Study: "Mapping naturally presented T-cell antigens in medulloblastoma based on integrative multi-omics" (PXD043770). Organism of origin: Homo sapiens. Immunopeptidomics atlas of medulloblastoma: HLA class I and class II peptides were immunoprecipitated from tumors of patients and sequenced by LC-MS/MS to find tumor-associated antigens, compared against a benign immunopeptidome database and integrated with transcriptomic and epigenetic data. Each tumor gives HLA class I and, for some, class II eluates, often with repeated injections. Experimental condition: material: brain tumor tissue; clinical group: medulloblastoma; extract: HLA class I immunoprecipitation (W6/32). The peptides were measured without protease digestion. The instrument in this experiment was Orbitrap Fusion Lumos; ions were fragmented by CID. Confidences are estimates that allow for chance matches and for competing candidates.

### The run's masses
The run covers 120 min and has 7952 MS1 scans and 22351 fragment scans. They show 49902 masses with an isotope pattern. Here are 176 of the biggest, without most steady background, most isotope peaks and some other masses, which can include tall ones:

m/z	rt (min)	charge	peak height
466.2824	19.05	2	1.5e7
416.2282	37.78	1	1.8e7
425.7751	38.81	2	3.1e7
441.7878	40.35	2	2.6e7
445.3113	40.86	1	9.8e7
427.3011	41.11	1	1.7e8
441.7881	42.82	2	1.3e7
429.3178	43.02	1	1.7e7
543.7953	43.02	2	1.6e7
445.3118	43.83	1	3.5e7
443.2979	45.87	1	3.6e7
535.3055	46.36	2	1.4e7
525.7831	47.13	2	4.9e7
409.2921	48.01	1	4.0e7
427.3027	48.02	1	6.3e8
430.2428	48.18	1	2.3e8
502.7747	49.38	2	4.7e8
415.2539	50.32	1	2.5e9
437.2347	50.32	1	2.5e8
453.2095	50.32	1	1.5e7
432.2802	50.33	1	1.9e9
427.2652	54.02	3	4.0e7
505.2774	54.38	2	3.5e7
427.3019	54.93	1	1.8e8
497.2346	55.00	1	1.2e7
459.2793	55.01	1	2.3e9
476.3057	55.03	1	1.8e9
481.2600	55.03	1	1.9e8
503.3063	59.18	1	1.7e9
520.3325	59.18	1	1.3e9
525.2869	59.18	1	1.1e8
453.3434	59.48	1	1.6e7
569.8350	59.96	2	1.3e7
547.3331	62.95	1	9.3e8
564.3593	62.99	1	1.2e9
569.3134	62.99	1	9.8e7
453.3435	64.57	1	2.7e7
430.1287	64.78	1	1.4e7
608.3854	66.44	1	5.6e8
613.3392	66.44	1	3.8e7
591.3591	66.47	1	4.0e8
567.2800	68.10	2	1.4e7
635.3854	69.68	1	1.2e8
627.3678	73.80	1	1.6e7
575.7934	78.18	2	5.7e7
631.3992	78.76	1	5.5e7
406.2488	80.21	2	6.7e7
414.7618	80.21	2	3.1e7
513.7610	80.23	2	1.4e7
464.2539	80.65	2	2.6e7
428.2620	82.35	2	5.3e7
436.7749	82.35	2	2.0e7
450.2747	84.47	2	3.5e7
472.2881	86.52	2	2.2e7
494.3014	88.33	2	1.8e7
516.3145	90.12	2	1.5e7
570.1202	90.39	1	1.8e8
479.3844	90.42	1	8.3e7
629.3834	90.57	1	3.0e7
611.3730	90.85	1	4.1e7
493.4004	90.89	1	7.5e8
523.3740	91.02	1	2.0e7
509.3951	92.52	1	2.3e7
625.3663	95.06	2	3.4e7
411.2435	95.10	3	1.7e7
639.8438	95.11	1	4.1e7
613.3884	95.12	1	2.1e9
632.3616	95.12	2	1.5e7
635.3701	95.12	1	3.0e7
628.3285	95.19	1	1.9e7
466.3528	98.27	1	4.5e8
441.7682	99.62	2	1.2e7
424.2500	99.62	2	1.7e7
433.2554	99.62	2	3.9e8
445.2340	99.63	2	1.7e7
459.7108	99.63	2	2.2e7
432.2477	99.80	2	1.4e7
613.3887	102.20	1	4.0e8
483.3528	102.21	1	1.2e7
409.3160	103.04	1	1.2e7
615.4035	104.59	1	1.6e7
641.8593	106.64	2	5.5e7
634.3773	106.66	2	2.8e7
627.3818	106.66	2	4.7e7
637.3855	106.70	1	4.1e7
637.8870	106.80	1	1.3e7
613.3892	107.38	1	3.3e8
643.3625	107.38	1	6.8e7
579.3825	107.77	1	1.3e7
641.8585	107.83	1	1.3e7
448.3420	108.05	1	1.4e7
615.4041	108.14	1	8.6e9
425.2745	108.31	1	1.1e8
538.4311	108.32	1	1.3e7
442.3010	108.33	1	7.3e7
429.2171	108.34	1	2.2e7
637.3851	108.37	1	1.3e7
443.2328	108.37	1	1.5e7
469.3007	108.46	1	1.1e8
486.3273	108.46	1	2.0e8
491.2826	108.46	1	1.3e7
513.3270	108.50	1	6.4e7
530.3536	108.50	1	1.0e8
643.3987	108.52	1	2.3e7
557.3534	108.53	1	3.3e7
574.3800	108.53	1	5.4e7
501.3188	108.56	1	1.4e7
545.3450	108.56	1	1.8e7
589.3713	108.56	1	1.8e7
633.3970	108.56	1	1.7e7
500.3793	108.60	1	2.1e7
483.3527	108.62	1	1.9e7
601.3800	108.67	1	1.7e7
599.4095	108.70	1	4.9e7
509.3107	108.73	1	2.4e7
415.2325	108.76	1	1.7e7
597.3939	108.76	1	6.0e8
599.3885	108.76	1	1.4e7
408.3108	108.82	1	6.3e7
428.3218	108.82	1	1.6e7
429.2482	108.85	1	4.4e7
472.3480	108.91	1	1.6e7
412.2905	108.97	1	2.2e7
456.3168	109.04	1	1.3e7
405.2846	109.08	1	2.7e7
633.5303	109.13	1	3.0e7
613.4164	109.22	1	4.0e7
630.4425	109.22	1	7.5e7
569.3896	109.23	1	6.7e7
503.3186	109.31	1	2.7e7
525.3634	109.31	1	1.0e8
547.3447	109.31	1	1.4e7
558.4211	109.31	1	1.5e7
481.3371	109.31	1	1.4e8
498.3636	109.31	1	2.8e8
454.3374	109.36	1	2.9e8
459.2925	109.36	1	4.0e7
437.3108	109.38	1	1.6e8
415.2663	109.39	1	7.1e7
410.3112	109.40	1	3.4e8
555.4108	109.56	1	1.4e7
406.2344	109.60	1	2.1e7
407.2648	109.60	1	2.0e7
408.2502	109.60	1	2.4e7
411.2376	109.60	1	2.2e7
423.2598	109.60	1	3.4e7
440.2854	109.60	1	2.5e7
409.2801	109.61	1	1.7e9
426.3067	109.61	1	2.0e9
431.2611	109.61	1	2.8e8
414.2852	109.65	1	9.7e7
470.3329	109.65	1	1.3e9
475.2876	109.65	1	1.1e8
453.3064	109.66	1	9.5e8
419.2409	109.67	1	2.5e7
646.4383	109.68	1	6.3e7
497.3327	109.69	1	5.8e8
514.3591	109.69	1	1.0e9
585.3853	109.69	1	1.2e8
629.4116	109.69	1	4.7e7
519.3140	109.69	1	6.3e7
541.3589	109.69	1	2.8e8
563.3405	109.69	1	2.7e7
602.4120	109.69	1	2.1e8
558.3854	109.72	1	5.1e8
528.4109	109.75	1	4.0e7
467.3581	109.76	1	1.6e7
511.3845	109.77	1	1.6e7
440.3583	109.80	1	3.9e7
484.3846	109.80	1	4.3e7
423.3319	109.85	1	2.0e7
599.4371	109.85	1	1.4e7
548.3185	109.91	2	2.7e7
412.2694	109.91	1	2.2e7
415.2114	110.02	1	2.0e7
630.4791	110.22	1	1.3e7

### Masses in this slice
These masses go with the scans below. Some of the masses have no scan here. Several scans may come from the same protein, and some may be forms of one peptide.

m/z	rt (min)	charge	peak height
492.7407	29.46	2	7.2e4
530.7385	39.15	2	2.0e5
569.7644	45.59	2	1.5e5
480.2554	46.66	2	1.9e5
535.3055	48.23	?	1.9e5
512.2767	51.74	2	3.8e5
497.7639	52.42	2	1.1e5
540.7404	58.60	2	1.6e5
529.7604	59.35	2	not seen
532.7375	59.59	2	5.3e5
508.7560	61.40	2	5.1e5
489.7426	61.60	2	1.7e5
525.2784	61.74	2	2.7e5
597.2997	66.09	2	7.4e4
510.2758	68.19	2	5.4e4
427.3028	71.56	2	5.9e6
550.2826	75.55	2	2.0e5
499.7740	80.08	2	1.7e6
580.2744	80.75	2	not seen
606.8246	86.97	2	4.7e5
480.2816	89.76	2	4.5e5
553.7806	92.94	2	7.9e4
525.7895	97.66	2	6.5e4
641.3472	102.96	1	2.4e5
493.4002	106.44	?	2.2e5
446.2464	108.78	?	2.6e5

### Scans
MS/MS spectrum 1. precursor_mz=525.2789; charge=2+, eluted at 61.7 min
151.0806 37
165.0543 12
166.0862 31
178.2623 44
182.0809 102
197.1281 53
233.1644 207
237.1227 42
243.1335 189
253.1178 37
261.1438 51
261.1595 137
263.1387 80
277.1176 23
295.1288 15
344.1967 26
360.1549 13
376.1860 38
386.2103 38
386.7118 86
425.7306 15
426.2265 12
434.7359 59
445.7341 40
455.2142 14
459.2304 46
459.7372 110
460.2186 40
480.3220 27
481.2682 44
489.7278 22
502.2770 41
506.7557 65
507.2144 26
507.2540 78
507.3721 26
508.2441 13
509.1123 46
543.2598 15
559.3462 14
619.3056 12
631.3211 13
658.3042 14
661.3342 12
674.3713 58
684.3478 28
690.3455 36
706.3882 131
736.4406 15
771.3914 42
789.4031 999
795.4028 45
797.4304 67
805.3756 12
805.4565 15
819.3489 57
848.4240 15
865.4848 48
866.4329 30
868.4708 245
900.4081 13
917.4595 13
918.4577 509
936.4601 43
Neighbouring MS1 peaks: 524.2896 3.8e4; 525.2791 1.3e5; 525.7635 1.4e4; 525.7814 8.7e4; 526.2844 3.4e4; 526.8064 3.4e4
First choice: LFDDKAVEI - 99%
Source protein: Syntaxin-5 (STX5, Q13190)
Annotated peaks: 261.14 (y2), 559.35 (y5), 674.37 (y6), 936.46 (y8), 261.16 (b2), 376.19 (b3), 619.31 (b5), 690.35 (b6), 789.40 (b7), 918.46 (b8), 459.74 (b8++), 243.13 (y2-H2O), 460.22 (y8-NH3++), 771.39 (b7-H2O), 386.21 (b7-H2O++), 233.16 (a2)

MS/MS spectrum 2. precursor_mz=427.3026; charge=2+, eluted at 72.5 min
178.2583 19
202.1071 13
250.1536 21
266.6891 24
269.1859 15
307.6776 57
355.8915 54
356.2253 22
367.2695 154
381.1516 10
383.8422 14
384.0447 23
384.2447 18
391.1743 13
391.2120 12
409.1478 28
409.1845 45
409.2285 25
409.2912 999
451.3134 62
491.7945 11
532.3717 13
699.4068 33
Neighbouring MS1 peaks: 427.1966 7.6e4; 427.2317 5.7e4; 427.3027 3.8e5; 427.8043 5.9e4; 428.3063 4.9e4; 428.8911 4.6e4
First choice: unknown

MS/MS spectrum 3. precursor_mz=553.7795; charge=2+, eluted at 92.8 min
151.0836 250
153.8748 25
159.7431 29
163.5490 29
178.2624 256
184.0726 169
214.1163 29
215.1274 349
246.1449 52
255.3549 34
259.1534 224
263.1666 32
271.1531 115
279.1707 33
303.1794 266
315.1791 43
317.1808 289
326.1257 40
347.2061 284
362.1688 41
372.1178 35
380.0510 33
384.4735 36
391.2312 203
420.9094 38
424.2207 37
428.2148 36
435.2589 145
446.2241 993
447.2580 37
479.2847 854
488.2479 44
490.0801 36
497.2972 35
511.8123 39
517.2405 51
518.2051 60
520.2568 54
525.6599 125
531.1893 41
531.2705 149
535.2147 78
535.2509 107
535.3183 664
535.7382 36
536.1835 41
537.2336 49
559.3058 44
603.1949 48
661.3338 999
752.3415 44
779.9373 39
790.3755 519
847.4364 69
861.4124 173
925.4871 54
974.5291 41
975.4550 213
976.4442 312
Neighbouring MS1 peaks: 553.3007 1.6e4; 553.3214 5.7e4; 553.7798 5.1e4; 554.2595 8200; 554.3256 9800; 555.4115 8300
First choice: VFDWIEANL - 99%
Source protein: Eukaryotic translation initiation factor 4 gamma 1 (EIF4G1, Q04637)
Annotated peaks: 246.14 (y2), 317.18 (y3), 446.22 (y4), 559.31 (y5), 362.17 (b3), 661.33 (b5), 790.38 (b6), 861.41 (b7), 975.46 (b8), 428.21 (y4-H2O)

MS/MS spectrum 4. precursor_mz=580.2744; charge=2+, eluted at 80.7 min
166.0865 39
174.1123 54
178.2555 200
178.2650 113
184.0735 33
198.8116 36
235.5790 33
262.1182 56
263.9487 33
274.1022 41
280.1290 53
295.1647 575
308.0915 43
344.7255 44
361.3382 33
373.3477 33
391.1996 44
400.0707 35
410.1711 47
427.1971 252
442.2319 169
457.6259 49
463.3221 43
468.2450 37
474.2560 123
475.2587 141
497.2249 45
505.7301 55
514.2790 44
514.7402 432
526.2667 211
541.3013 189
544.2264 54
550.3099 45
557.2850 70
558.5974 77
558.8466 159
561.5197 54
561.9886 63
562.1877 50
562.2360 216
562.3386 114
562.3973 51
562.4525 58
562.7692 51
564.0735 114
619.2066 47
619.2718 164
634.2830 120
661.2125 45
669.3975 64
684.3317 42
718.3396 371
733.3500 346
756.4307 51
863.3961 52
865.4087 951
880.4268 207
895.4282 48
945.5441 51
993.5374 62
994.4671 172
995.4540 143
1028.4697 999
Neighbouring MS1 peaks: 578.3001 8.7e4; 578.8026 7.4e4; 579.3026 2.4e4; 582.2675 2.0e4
First choice: QYVNEVFNF - 99%
Source protein: Protein Aster-B (GRAMD1B, Q3KR37)
Annotated peaks: 166.09 (y1), 280.13 (y2), 427.20 (y3), 526.27 (y4), 391.20 (b3), 634.28 (b5), 733.35 (b6), 880.43 (b7), 994.47 (b8), 262.12 (y2-H2O), 410.17 (y3-NH3), 863.40 (b7-NH3)

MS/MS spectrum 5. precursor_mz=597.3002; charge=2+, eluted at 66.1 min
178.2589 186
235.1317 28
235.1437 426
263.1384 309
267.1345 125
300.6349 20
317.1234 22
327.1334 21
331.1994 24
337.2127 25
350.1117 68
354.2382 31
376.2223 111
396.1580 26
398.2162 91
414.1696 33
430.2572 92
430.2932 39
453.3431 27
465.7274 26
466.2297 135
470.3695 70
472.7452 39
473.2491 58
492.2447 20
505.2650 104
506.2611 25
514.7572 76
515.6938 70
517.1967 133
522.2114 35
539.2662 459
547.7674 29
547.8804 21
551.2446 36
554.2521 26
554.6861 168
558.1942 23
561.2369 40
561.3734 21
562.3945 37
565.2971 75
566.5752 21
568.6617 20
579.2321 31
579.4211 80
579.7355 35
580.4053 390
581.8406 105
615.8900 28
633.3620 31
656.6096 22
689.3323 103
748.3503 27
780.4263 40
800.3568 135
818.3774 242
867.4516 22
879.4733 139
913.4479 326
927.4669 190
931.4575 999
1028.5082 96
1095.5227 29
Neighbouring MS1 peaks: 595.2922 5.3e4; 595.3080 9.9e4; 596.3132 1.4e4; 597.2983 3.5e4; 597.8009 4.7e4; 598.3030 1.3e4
First choice: VYLEKFM(ox)TF - 99%
Source protein: Cohesin subunit SA-2 (STAG2, Q8N3U4)
Annotated peaks: 267.13 (y2), 414.17 (y3), 561.24 (y4), 689.33 (y5), 818.38 (y6), 931.46 (y7), 466.23 (y7++), 547.77 (y8++), 263.14 (b2), 376.22 (b3), 505.27 (b4), 633.36 (b5), 780.43 (b6), 927.47 (b7), 1028.51 (b8), 514.76 (b8++), 396.16 (y3-H2O), 800.36 (y6-H2O), 913.45 (y7-H2O), 235.14 (a2), 565.30 (parent-CH4SO++)

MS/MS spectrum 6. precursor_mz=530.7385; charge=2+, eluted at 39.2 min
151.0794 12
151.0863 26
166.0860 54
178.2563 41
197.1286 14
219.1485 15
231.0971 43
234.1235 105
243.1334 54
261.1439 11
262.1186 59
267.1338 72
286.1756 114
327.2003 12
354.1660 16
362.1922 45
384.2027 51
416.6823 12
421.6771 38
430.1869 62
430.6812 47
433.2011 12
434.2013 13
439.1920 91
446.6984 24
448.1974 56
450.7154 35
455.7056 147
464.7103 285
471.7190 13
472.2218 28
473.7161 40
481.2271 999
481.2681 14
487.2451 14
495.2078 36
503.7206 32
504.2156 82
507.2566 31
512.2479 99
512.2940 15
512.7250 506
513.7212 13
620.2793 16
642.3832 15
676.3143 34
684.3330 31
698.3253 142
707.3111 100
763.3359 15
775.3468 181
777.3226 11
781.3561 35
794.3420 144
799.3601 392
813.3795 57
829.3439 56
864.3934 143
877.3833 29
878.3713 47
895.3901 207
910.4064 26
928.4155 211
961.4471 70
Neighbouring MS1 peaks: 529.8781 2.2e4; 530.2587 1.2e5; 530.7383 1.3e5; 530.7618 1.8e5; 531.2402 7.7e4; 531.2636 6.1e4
First choice: NFDRSSSTF - 99%
Source protein: Cohesin subunit SA-2 (STAG2, Q8N3U4)
Annotated peaks: 166.09 (y1), 267.13 (y2), 354.17 (y3), 684.33 (y6), 799.36 (y7), 473.72 (y8++), 262.12 (b2), 620.28 (b5), 707.31 (b6), 794.34 (b7), 895.39 (b8), 448.20 (b8++), 928.42 (y8-H2O), 464.71 (y8-H2O++), 777.32 (b7-NH3), 877.38 (b8-H2O), 878.37 (b8-NH3), 439.19 (b8-H2O++), 234.12 (a2)
Another precursor seems to contribute: FVHQGETEL, charge 2, m/z 530.26; its peaks: 261.14 (y2), 362.19 (y3), 384.20 (b3), 676.31 (y6), 698.33 (b6)

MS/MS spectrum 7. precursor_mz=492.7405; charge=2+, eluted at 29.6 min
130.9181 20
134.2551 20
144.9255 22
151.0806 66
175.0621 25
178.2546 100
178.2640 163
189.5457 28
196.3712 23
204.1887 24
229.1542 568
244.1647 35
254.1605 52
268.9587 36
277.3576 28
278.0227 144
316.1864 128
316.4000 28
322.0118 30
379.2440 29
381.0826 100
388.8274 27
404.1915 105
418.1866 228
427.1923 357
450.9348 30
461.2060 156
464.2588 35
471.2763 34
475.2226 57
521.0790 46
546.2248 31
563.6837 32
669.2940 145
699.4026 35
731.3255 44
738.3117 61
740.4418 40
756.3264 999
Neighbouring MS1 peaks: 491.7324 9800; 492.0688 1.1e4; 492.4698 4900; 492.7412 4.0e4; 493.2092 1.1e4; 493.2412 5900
First choice: RPQDGDSPL - 99%
Source protein: Zinc finger protein Gfi-1b (GFI1B, Q5VTD9)
Annotated peaks: 229.15 (y2), 316.19 (y3), 731.33 (y7), 254.16 (b2), 669.29 (b6), 756.33 (b7), 427.19 (b8++), 738.31 (b7-H2O), 418.19 (b8-H2O++)

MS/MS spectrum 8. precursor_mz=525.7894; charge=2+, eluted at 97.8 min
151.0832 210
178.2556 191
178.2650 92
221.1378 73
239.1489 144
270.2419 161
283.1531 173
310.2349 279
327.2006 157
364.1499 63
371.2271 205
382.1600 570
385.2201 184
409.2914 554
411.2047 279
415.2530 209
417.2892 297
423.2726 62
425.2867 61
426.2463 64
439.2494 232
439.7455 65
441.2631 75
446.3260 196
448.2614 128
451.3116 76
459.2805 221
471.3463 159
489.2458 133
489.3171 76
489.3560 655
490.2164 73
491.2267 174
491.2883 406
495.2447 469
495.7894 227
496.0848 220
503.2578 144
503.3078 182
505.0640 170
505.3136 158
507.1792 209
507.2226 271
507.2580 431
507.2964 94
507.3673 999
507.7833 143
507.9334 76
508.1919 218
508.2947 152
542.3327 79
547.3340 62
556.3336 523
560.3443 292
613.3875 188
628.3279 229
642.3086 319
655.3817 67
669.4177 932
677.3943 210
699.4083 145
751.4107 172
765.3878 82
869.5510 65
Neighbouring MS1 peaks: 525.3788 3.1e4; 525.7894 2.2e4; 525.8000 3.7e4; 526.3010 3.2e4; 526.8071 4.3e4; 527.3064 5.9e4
First choice: no peptide assigned

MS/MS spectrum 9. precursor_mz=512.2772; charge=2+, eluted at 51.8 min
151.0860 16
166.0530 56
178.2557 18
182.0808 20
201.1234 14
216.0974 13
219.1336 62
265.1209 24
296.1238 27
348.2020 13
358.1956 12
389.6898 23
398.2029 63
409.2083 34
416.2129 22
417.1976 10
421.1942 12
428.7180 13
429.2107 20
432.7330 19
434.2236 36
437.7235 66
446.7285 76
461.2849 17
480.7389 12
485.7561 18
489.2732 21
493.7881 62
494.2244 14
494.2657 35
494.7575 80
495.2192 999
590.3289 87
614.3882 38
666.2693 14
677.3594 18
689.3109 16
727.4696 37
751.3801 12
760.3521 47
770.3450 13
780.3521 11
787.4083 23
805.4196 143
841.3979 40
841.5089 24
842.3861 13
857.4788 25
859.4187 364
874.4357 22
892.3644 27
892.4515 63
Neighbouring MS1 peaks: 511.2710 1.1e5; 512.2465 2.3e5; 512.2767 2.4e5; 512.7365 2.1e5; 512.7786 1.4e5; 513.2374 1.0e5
First choice: LPHLESQSL - 99%
Source protein: m7GpppX diphosphatase (DCPS, Q96C86)
Annotated peaks: 219.13 (y2), 434.22 (y4), 348.20 (b3), 461.28 (b4), 590.33 (b5), 677.36 (b6), 805.42 (b7), 892.45 (b8), 446.73 (b8++), 201.12 (y2-H2O), 416.21 (y4-H2O), 417.20 (y4-NH3), 398.20 (y7-H2O++), 787.41 (b7-H2O), 874.44 (b8-H2O), 437.72 (b8-H2O++)

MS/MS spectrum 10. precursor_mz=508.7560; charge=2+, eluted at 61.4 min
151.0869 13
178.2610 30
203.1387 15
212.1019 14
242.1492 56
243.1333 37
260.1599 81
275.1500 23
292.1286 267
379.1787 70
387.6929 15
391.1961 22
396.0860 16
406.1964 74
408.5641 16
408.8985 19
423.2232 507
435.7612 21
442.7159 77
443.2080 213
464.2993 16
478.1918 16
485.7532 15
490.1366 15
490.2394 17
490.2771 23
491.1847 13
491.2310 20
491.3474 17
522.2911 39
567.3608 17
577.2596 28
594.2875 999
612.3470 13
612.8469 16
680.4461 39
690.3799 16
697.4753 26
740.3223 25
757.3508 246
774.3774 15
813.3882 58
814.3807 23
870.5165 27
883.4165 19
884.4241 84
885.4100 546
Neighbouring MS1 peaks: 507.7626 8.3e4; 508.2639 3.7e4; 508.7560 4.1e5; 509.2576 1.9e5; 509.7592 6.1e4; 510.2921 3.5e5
First choice: NPDPAVYQL - 99%
Source protein: T cell receptor alpha chain constant (TRAC, P01848) (or a close relative)
Annotated peaks: 260.16 (y2), 423.22 (y3), 522.29 (y4), 690.38 (y6), 212.10 (b2), 594.29 (b6), 757.35 (b7), 885.41 (b8), 242.15 (y2-H2O), 243.13 (y2-NH3), 406.20 (y3-NH3), 478.19 (b5-NH3), 577.26 (b6-NH3), 740.32 (b7-NH3), 292.13 (internal-YQ), 391.20 (internal-VYQ)

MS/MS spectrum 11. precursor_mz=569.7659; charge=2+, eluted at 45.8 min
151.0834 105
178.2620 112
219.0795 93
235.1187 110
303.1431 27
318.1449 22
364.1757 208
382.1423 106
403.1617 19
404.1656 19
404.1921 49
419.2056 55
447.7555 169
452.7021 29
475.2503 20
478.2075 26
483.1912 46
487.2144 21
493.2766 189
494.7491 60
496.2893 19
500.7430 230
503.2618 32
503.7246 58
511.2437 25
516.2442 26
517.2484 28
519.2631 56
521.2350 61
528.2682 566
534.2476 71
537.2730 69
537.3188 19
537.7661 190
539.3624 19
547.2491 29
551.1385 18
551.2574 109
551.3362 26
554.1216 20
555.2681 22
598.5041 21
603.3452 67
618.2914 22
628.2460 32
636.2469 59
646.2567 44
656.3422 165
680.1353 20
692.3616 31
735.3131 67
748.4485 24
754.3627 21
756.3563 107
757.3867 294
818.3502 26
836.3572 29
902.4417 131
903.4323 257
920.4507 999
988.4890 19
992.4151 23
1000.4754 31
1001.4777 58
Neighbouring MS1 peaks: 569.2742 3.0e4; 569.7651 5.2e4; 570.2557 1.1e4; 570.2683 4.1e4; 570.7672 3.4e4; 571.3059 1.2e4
First choice: AM(ox)YTYFQAK - 99%
Source protein: Sulfhydryl oxidase 1 (QSOX1, O00391)
Annotated peaks: 493.28 (y4), 656.34 (y5), 757.39 (y6), 920.45 (y7), 534.25 (y8++), 219.08 (b2), 382.14 (b3), 483.19 (b4), 646.26 (b5), 992.42 (b8), 902.44 (y7-H2O), 903.43 (y7-NH3), 318.14 (b3-CH4SO), 628.25 (b5-H2O), 537.77 (parent-CH4SO++)

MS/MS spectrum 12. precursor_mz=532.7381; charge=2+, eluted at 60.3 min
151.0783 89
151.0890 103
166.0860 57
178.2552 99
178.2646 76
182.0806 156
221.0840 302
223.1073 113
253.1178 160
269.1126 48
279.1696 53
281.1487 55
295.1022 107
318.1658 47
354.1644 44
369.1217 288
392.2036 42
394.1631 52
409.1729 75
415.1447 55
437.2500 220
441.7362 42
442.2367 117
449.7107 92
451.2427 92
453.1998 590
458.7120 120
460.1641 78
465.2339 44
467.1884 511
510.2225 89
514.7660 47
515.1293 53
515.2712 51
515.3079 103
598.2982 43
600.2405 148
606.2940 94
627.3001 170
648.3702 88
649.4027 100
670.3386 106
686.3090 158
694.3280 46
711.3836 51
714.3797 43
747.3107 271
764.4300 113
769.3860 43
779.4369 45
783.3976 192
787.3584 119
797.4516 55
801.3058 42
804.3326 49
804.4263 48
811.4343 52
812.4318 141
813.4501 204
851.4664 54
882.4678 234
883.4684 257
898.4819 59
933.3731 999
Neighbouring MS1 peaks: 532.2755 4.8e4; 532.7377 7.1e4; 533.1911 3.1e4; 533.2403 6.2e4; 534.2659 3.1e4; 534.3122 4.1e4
First choice: HPDYSFGEL - 99%
Source protein: Protein polybromo-1 (PBRM1, Q86U86)
Annotated peaks: 318.17 (y3), 465.23 (y4), 600.24 (b5), 747.31 (b6), 804.33 (b7), 933.37 (b8), 467.19 (b8++)

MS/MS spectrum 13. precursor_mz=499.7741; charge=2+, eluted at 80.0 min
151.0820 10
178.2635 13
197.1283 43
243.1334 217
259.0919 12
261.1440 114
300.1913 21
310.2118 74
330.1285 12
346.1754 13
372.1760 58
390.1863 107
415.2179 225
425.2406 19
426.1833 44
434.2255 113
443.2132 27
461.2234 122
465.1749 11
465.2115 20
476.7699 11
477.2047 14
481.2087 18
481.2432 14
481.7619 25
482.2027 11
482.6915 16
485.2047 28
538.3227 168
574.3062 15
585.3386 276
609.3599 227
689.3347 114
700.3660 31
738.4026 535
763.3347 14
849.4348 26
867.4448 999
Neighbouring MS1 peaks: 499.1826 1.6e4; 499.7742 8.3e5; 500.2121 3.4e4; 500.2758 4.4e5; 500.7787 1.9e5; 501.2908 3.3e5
First choice: LPVDLAEEL - 98%
Source protein: Cyclin-dependent kinase inhibitor 2A (CDKN2A, P42771)
Annotated peaks: 261.14 (y2), 390.19 (y3), 461.22 (y4), 574.31 (y5), 689.33 (y6), 310.21 (b3), 425.24 (b4), 538.32 (b5), 609.36 (b6), 738.40 (b7), 867.44 (b8), 243.13 (y2-H2O), 372.18 (y3-H2O), 443.21 (y4-H2O), 849.43 (b8-H2O), 197.13 (internal-PV), 259.09 (internal-EE), 330.13 (internal-AEE)

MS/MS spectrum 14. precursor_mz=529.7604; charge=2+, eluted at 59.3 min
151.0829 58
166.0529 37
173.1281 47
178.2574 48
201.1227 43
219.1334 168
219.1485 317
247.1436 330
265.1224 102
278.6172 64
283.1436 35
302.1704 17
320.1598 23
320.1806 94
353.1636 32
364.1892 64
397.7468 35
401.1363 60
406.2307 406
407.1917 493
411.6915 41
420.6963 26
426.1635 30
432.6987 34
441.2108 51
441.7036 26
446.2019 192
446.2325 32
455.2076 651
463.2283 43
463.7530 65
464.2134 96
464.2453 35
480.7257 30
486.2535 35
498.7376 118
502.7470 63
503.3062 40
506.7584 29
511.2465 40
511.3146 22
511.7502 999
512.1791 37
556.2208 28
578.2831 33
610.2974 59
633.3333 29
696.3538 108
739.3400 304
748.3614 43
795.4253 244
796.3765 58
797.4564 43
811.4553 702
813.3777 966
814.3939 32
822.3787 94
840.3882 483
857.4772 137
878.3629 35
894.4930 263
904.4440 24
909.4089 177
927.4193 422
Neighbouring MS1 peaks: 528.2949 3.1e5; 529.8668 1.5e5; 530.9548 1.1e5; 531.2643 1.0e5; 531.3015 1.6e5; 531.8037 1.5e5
First choice: HPIDFETSL - 99%
Source protein: PH and SEC7 domain-containing protein 3 (PSD3, Q9NYI0)
Annotated peaks: 219.13 (y2), 320.18 (y3), 463.23 (b4), 610.30 (b5), 739.34 (b6), 840.39 (b7), 420.70 (b7++), 927.42 (b8), 464.21 (b8++), 201.12 (y2-H2O), 302.17 (y3-H2O), 578.28 (y5-H2O), 822.38 (b7-H2O), 411.69 (b7-H2O++), 909.41 (b8-H2O), 455.21 (b8-H2O++)

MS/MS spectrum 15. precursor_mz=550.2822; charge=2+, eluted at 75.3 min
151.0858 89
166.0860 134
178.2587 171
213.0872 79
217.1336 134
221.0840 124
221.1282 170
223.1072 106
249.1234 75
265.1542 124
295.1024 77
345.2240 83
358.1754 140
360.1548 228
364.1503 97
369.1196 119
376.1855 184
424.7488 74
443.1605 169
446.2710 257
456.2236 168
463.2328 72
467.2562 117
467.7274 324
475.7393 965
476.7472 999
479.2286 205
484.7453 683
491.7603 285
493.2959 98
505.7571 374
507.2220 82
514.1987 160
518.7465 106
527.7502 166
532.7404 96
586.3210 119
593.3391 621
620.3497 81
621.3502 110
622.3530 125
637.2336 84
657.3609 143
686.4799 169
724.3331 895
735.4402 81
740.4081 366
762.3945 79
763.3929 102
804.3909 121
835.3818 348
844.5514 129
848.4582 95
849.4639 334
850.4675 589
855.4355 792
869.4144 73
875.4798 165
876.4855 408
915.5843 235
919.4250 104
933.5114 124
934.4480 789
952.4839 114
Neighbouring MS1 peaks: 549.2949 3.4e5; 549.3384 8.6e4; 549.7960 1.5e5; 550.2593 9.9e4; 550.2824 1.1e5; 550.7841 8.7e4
First choice: FPDFFTRVA - 99%
Source protein: Myeloblastin (PRTN3, P24158)
Annotated peaks: 345.22 (y3), 446.27 (y4), 593.34 (y5), 740.41 (y6), 855.44 (y7), 952.48 (y8), 476.75 (y8++), 360.15 (b3), 507.22 (b4), 456.22 (b7++), 505.76 (b8++), 217.13 (a2), 479.23 (a4)

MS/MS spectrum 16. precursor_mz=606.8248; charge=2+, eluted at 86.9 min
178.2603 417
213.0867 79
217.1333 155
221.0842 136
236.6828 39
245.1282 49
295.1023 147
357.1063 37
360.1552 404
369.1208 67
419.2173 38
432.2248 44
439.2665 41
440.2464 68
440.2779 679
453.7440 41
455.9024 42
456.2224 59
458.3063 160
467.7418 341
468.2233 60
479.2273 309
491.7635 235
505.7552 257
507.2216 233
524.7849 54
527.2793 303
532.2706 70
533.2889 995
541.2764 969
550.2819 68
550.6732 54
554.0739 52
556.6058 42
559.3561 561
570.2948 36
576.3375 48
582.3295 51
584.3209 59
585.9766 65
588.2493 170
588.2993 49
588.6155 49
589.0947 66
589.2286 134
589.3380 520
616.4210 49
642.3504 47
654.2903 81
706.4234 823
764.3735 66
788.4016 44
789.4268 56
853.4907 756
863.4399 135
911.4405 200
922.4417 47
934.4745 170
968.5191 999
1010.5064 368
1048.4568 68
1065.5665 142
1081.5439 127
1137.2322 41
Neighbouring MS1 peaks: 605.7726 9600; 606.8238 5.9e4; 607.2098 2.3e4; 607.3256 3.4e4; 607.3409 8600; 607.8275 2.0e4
Relative to scan 15, the neutral mass is about 113.09 Da heavier. Shared peaks include that scan's b3, b4, b7++ and b8++. Moved by the same mass: that scan's y3 to 458.31 (y4 here), y4 to 559.36 (y5 here), y5 to 706.42 (y6 here), y6 to 853.49 (y7 here), y7 to 968.52 (y8 here).
First choice: FPDFFTRVAL - 99%
Source protein: Myeloblastin (PRTN3, P24158)
Annotated peaks: 458.31 (y4), 559.36 (y5), 706.42 (y6), 853.49 (y7), 968.52 (y8), 1065.57 (y9), 533.29 (y9++), 245.13 (b2), 360.16 (b3), 507.22 (b4), 654.29 (b5), 911.44 (b7), 456.22 (b7++), 1010.51 (b8), 505.76 (b8++), 1081.54 (b9), 541.28 (b9++), 532.27 (b9-H2O++), 217.13 (a2), 479.23 (a4), 213.09 (internal-PD), 764.37 (internal-PDFFTR)

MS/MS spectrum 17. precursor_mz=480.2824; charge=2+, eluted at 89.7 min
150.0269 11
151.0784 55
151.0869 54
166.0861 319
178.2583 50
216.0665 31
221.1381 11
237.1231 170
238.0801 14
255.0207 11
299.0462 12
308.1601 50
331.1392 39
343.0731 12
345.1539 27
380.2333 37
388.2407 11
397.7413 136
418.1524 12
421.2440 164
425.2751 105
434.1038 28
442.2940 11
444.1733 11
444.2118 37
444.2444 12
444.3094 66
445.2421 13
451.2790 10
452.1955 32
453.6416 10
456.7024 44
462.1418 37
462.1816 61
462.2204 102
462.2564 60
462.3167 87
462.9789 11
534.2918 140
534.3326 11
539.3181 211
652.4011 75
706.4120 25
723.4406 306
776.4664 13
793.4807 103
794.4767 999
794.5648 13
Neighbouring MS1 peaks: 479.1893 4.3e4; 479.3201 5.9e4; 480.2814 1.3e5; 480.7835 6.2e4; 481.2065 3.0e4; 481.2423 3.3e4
First choice: NPTLILAAF - 98%
Source protein: Procathepsin L (CTSL, P07711)
Annotated peaks: 166.09 (y1), 237.12 (y2), 308.16 (y3), 421.24 (y4), 534.33 (y5), 539.32 (b5), 652.40 (b6), 723.44 (b7), 794.48 (b8), 706.41 (b7-NH3), 776.47 (b8-H2O), 425.28 (internal-PTLI)

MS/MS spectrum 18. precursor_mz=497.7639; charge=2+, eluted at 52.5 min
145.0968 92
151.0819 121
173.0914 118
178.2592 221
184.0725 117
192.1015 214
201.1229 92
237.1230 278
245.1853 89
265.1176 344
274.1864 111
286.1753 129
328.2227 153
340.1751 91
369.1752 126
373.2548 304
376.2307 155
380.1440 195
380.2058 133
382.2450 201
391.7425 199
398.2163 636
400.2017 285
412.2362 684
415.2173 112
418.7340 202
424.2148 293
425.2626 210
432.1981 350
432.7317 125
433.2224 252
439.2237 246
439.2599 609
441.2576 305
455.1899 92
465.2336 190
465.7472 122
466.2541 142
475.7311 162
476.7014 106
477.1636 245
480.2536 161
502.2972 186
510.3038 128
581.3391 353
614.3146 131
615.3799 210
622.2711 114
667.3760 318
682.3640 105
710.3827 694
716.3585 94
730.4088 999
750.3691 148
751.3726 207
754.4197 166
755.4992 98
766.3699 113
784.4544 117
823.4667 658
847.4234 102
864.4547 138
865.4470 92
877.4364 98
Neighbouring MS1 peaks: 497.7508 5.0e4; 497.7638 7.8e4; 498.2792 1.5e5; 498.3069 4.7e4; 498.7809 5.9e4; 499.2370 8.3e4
First choice: YTDLEVRV - 99%
Source protein: NudC domain-containing protein 3 (NUDCD3, Q8IVD9)
Annotated peaks: 274.19 (y2), 373.25 (y3), 502.30 (y4), 615.38 (y5), 730.41 (y6), 265.12 (b2), 380.14 (b3), 622.27 (b5), 877.44 (b7), 439.22 (b7++), 237.12 (a2)
Another precursor seems to contribute: TAIEAQHLL, charge 2, m/z 498.28; its peaks: 173.09 (b2), 245.19 (y2), 286.18 (b3), 382.25 (y3), 415.22 (b4), 510.30 (y4), 581.34 (y5), 614.31 (b6), 710.38 (y6), 751.37 (b7), 823.47 (y7), 864.45 (b8)

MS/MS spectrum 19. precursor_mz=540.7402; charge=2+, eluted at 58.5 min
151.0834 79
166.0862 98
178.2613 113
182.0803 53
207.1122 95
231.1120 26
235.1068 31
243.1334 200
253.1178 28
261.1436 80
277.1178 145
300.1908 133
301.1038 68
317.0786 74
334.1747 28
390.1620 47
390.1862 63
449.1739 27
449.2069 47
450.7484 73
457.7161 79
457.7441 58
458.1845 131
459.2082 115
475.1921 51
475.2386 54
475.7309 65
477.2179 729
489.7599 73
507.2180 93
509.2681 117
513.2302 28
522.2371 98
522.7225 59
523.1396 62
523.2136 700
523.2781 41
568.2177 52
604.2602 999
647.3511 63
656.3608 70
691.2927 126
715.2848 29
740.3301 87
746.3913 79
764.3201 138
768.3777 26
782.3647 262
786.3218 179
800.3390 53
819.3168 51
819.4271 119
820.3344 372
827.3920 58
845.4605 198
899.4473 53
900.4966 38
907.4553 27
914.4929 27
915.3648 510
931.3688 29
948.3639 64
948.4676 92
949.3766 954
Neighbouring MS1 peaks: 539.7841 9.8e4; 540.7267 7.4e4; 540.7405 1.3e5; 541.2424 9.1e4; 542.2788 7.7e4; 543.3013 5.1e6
First choice: YPEDVSEEL - 99%
Source protein: Moesin (MSN, P26038)
Annotated peaks: 261.14 (y2), 390.19 (y3), 477.22 (y4), 390.16 (b3), 604.26 (b5), 691.29 (b6), 820.33 (b7), 949.38 (b8), 243.13 (y2-H2O), 459.21 (y4-H2O), 931.37 (b8-H2O)
Another precursor seems to contribute: DPHAM(ox)FAEF, charge 2, m/z 540.73; its peaks: 166.09 (y1), 513.23 (y4), 568.22 (b5), 715.28 (b6), 786.32 (b7), 915.36 (b8)

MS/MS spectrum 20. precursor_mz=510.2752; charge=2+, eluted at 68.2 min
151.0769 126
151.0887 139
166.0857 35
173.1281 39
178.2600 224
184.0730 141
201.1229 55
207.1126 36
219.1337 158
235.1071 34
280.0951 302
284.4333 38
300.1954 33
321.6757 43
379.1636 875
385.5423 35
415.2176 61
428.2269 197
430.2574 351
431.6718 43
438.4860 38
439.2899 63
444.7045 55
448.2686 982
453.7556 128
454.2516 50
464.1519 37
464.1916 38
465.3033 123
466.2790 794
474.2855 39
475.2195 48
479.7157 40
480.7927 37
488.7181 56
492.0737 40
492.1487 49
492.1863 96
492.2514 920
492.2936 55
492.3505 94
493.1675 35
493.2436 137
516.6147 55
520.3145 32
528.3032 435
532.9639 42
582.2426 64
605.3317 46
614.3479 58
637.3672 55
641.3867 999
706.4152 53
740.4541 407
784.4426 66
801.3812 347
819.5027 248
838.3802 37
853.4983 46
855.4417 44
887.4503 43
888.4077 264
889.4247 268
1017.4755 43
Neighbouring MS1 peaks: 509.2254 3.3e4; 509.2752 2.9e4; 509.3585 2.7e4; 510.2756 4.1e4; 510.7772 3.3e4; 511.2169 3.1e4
First choice: TALEIIVNM(ox) - 99%
Source protein: HEAT repeat-containing protein 3 (HEATR3, Q7Z4Q2)
Annotated peaks: 280.10 (y2), 379.16 (y3), 492.25 (y4), 605.33 (y5), 415.22 (b4), 528.30 (b5), 641.39 (b6), 740.45 (b7), 475.22 (y4-NH3)

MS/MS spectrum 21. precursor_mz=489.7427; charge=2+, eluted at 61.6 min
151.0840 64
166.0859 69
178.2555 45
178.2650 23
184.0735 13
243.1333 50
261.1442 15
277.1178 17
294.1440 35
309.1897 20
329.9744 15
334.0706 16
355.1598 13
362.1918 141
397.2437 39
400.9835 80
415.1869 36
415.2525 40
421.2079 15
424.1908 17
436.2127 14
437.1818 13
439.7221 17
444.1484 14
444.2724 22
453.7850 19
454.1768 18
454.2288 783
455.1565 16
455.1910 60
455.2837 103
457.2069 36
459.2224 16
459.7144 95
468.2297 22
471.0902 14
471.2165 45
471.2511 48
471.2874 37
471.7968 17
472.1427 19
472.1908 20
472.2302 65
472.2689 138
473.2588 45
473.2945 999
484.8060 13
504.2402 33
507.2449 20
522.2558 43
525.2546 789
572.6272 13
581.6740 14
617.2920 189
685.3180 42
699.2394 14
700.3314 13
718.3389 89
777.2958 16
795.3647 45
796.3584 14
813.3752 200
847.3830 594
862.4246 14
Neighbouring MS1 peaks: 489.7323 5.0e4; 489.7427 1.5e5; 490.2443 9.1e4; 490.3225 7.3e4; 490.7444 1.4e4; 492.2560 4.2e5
First choice: APDAVYTEL - 99%
Source protein: FXYD domain-containing ion transport regulator 5 (FXYD5, Q96DB9)
Annotated peaks: 261.14 (y2), 362.19 (y3), 525.25 (y4), 355.16 (b4), 454.23 (b5), 617.29 (b6), 718.34 (b7), 847.38 (b8), 243.13 (y2-H2O), 507.24 (y4-H2O), 151.08 (b2-H2O), 700.33 (b7-H2O)

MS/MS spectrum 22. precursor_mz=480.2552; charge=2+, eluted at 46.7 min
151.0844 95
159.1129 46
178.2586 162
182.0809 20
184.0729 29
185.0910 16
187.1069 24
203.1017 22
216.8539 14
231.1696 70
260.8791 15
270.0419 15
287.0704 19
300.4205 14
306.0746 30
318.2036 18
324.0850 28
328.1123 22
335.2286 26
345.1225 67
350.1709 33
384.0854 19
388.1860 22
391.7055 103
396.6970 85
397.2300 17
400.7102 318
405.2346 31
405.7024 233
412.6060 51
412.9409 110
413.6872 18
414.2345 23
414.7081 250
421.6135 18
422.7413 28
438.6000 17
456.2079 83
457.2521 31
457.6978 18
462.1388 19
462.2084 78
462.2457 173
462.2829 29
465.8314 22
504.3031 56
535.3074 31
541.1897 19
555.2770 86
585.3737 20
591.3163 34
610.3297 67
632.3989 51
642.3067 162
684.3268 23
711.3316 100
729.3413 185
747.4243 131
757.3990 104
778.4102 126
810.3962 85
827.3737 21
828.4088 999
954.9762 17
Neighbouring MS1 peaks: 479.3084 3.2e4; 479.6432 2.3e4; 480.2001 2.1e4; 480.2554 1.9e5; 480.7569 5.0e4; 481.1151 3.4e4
First choice: DPDKVSSVL - 99%
Source protein: Cytoglobin (CYGB, Q8WWM9)
Annotated peaks: 231.17 (y2), 318.20 (y3), 405.23 (y4), 504.30 (y5), 632.40 (y6), 747.42 (y7), 422.74 (y8++), 328.11 (b3), 456.21 (b4), 555.28 (b5), 642.31 (b6), 729.34 (b7), 828.41 (b8), 414.71 (b8++), 711.33 (b7-H2O), 810.40 (b8-H2O), 405.70 (b8-H2O++), 185.09 (a2), 159.11 (internal-VS-CO), 187.11 (internal-VS)

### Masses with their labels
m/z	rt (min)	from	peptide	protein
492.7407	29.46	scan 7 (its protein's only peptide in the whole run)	RPQDGDSPL	GFI1B (rests on one peptide)
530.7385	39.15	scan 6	NFDRSSSTF	STAG2
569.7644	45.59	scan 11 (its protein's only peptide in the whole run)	AM(ox)YTYFQAK	QSOX1 (rests on one peptide)
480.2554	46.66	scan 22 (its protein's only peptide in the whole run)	DPDKVSSVL	CYGB (rests on one peptide)
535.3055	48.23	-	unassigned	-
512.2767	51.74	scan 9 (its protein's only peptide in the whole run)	LPHLESQSL	DCPS (rests on one peptide)
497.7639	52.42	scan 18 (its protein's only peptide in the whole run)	YTDLEVRV	NUDCD3 (rests on one peptide)
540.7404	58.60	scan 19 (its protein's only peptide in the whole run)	YPEDVSEEL	MSN (rests on one peptide)
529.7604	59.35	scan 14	HPIDFETSL	PSD3
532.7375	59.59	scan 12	HPDYSFGEL	PBRM1
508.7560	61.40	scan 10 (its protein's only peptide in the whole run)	NPDPAVYQL	TRAC (or a close relative) (rests on one peptide)
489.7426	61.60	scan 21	APDAVYTEL	FXYD5
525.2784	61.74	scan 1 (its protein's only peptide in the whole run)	LFDDKAVEI	STX5 (rests on one peptide)
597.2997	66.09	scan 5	VYLEKFM(ox)TF	STAG2
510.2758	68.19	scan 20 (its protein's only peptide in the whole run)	TALEIIVNM(ox)	HEATR3 (rests on one peptide)
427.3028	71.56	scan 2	unassigned	-
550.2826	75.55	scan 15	FPDFFTRVA	PRTN3
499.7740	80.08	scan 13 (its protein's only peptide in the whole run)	LPVDLAEEL	CDKN2A (rests on one peptide)
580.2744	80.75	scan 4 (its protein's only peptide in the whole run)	QYVNEVFNF	GRAMD1B (rests on one peptide)
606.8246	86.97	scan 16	FPDFFTRVAL	PRTN3
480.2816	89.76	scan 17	NPTLILAAF	CTSL
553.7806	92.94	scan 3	VFDWIEANL	EIF4G1
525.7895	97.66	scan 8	unassigned	-
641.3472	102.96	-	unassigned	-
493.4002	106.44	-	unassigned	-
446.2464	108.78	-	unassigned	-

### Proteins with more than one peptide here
- Scans 5 and 6: 2 peptides of Cohesin subunit SA-2 (STAG2, Q8N3U4). These scans cover residues 937-945 and 1020-1028 of its 1231 residues.
- Scans 15 and 16: 2 peptides of Myeloblastin (PRTN3, P24158). These scans cover residues 229-238 of its 256 residues.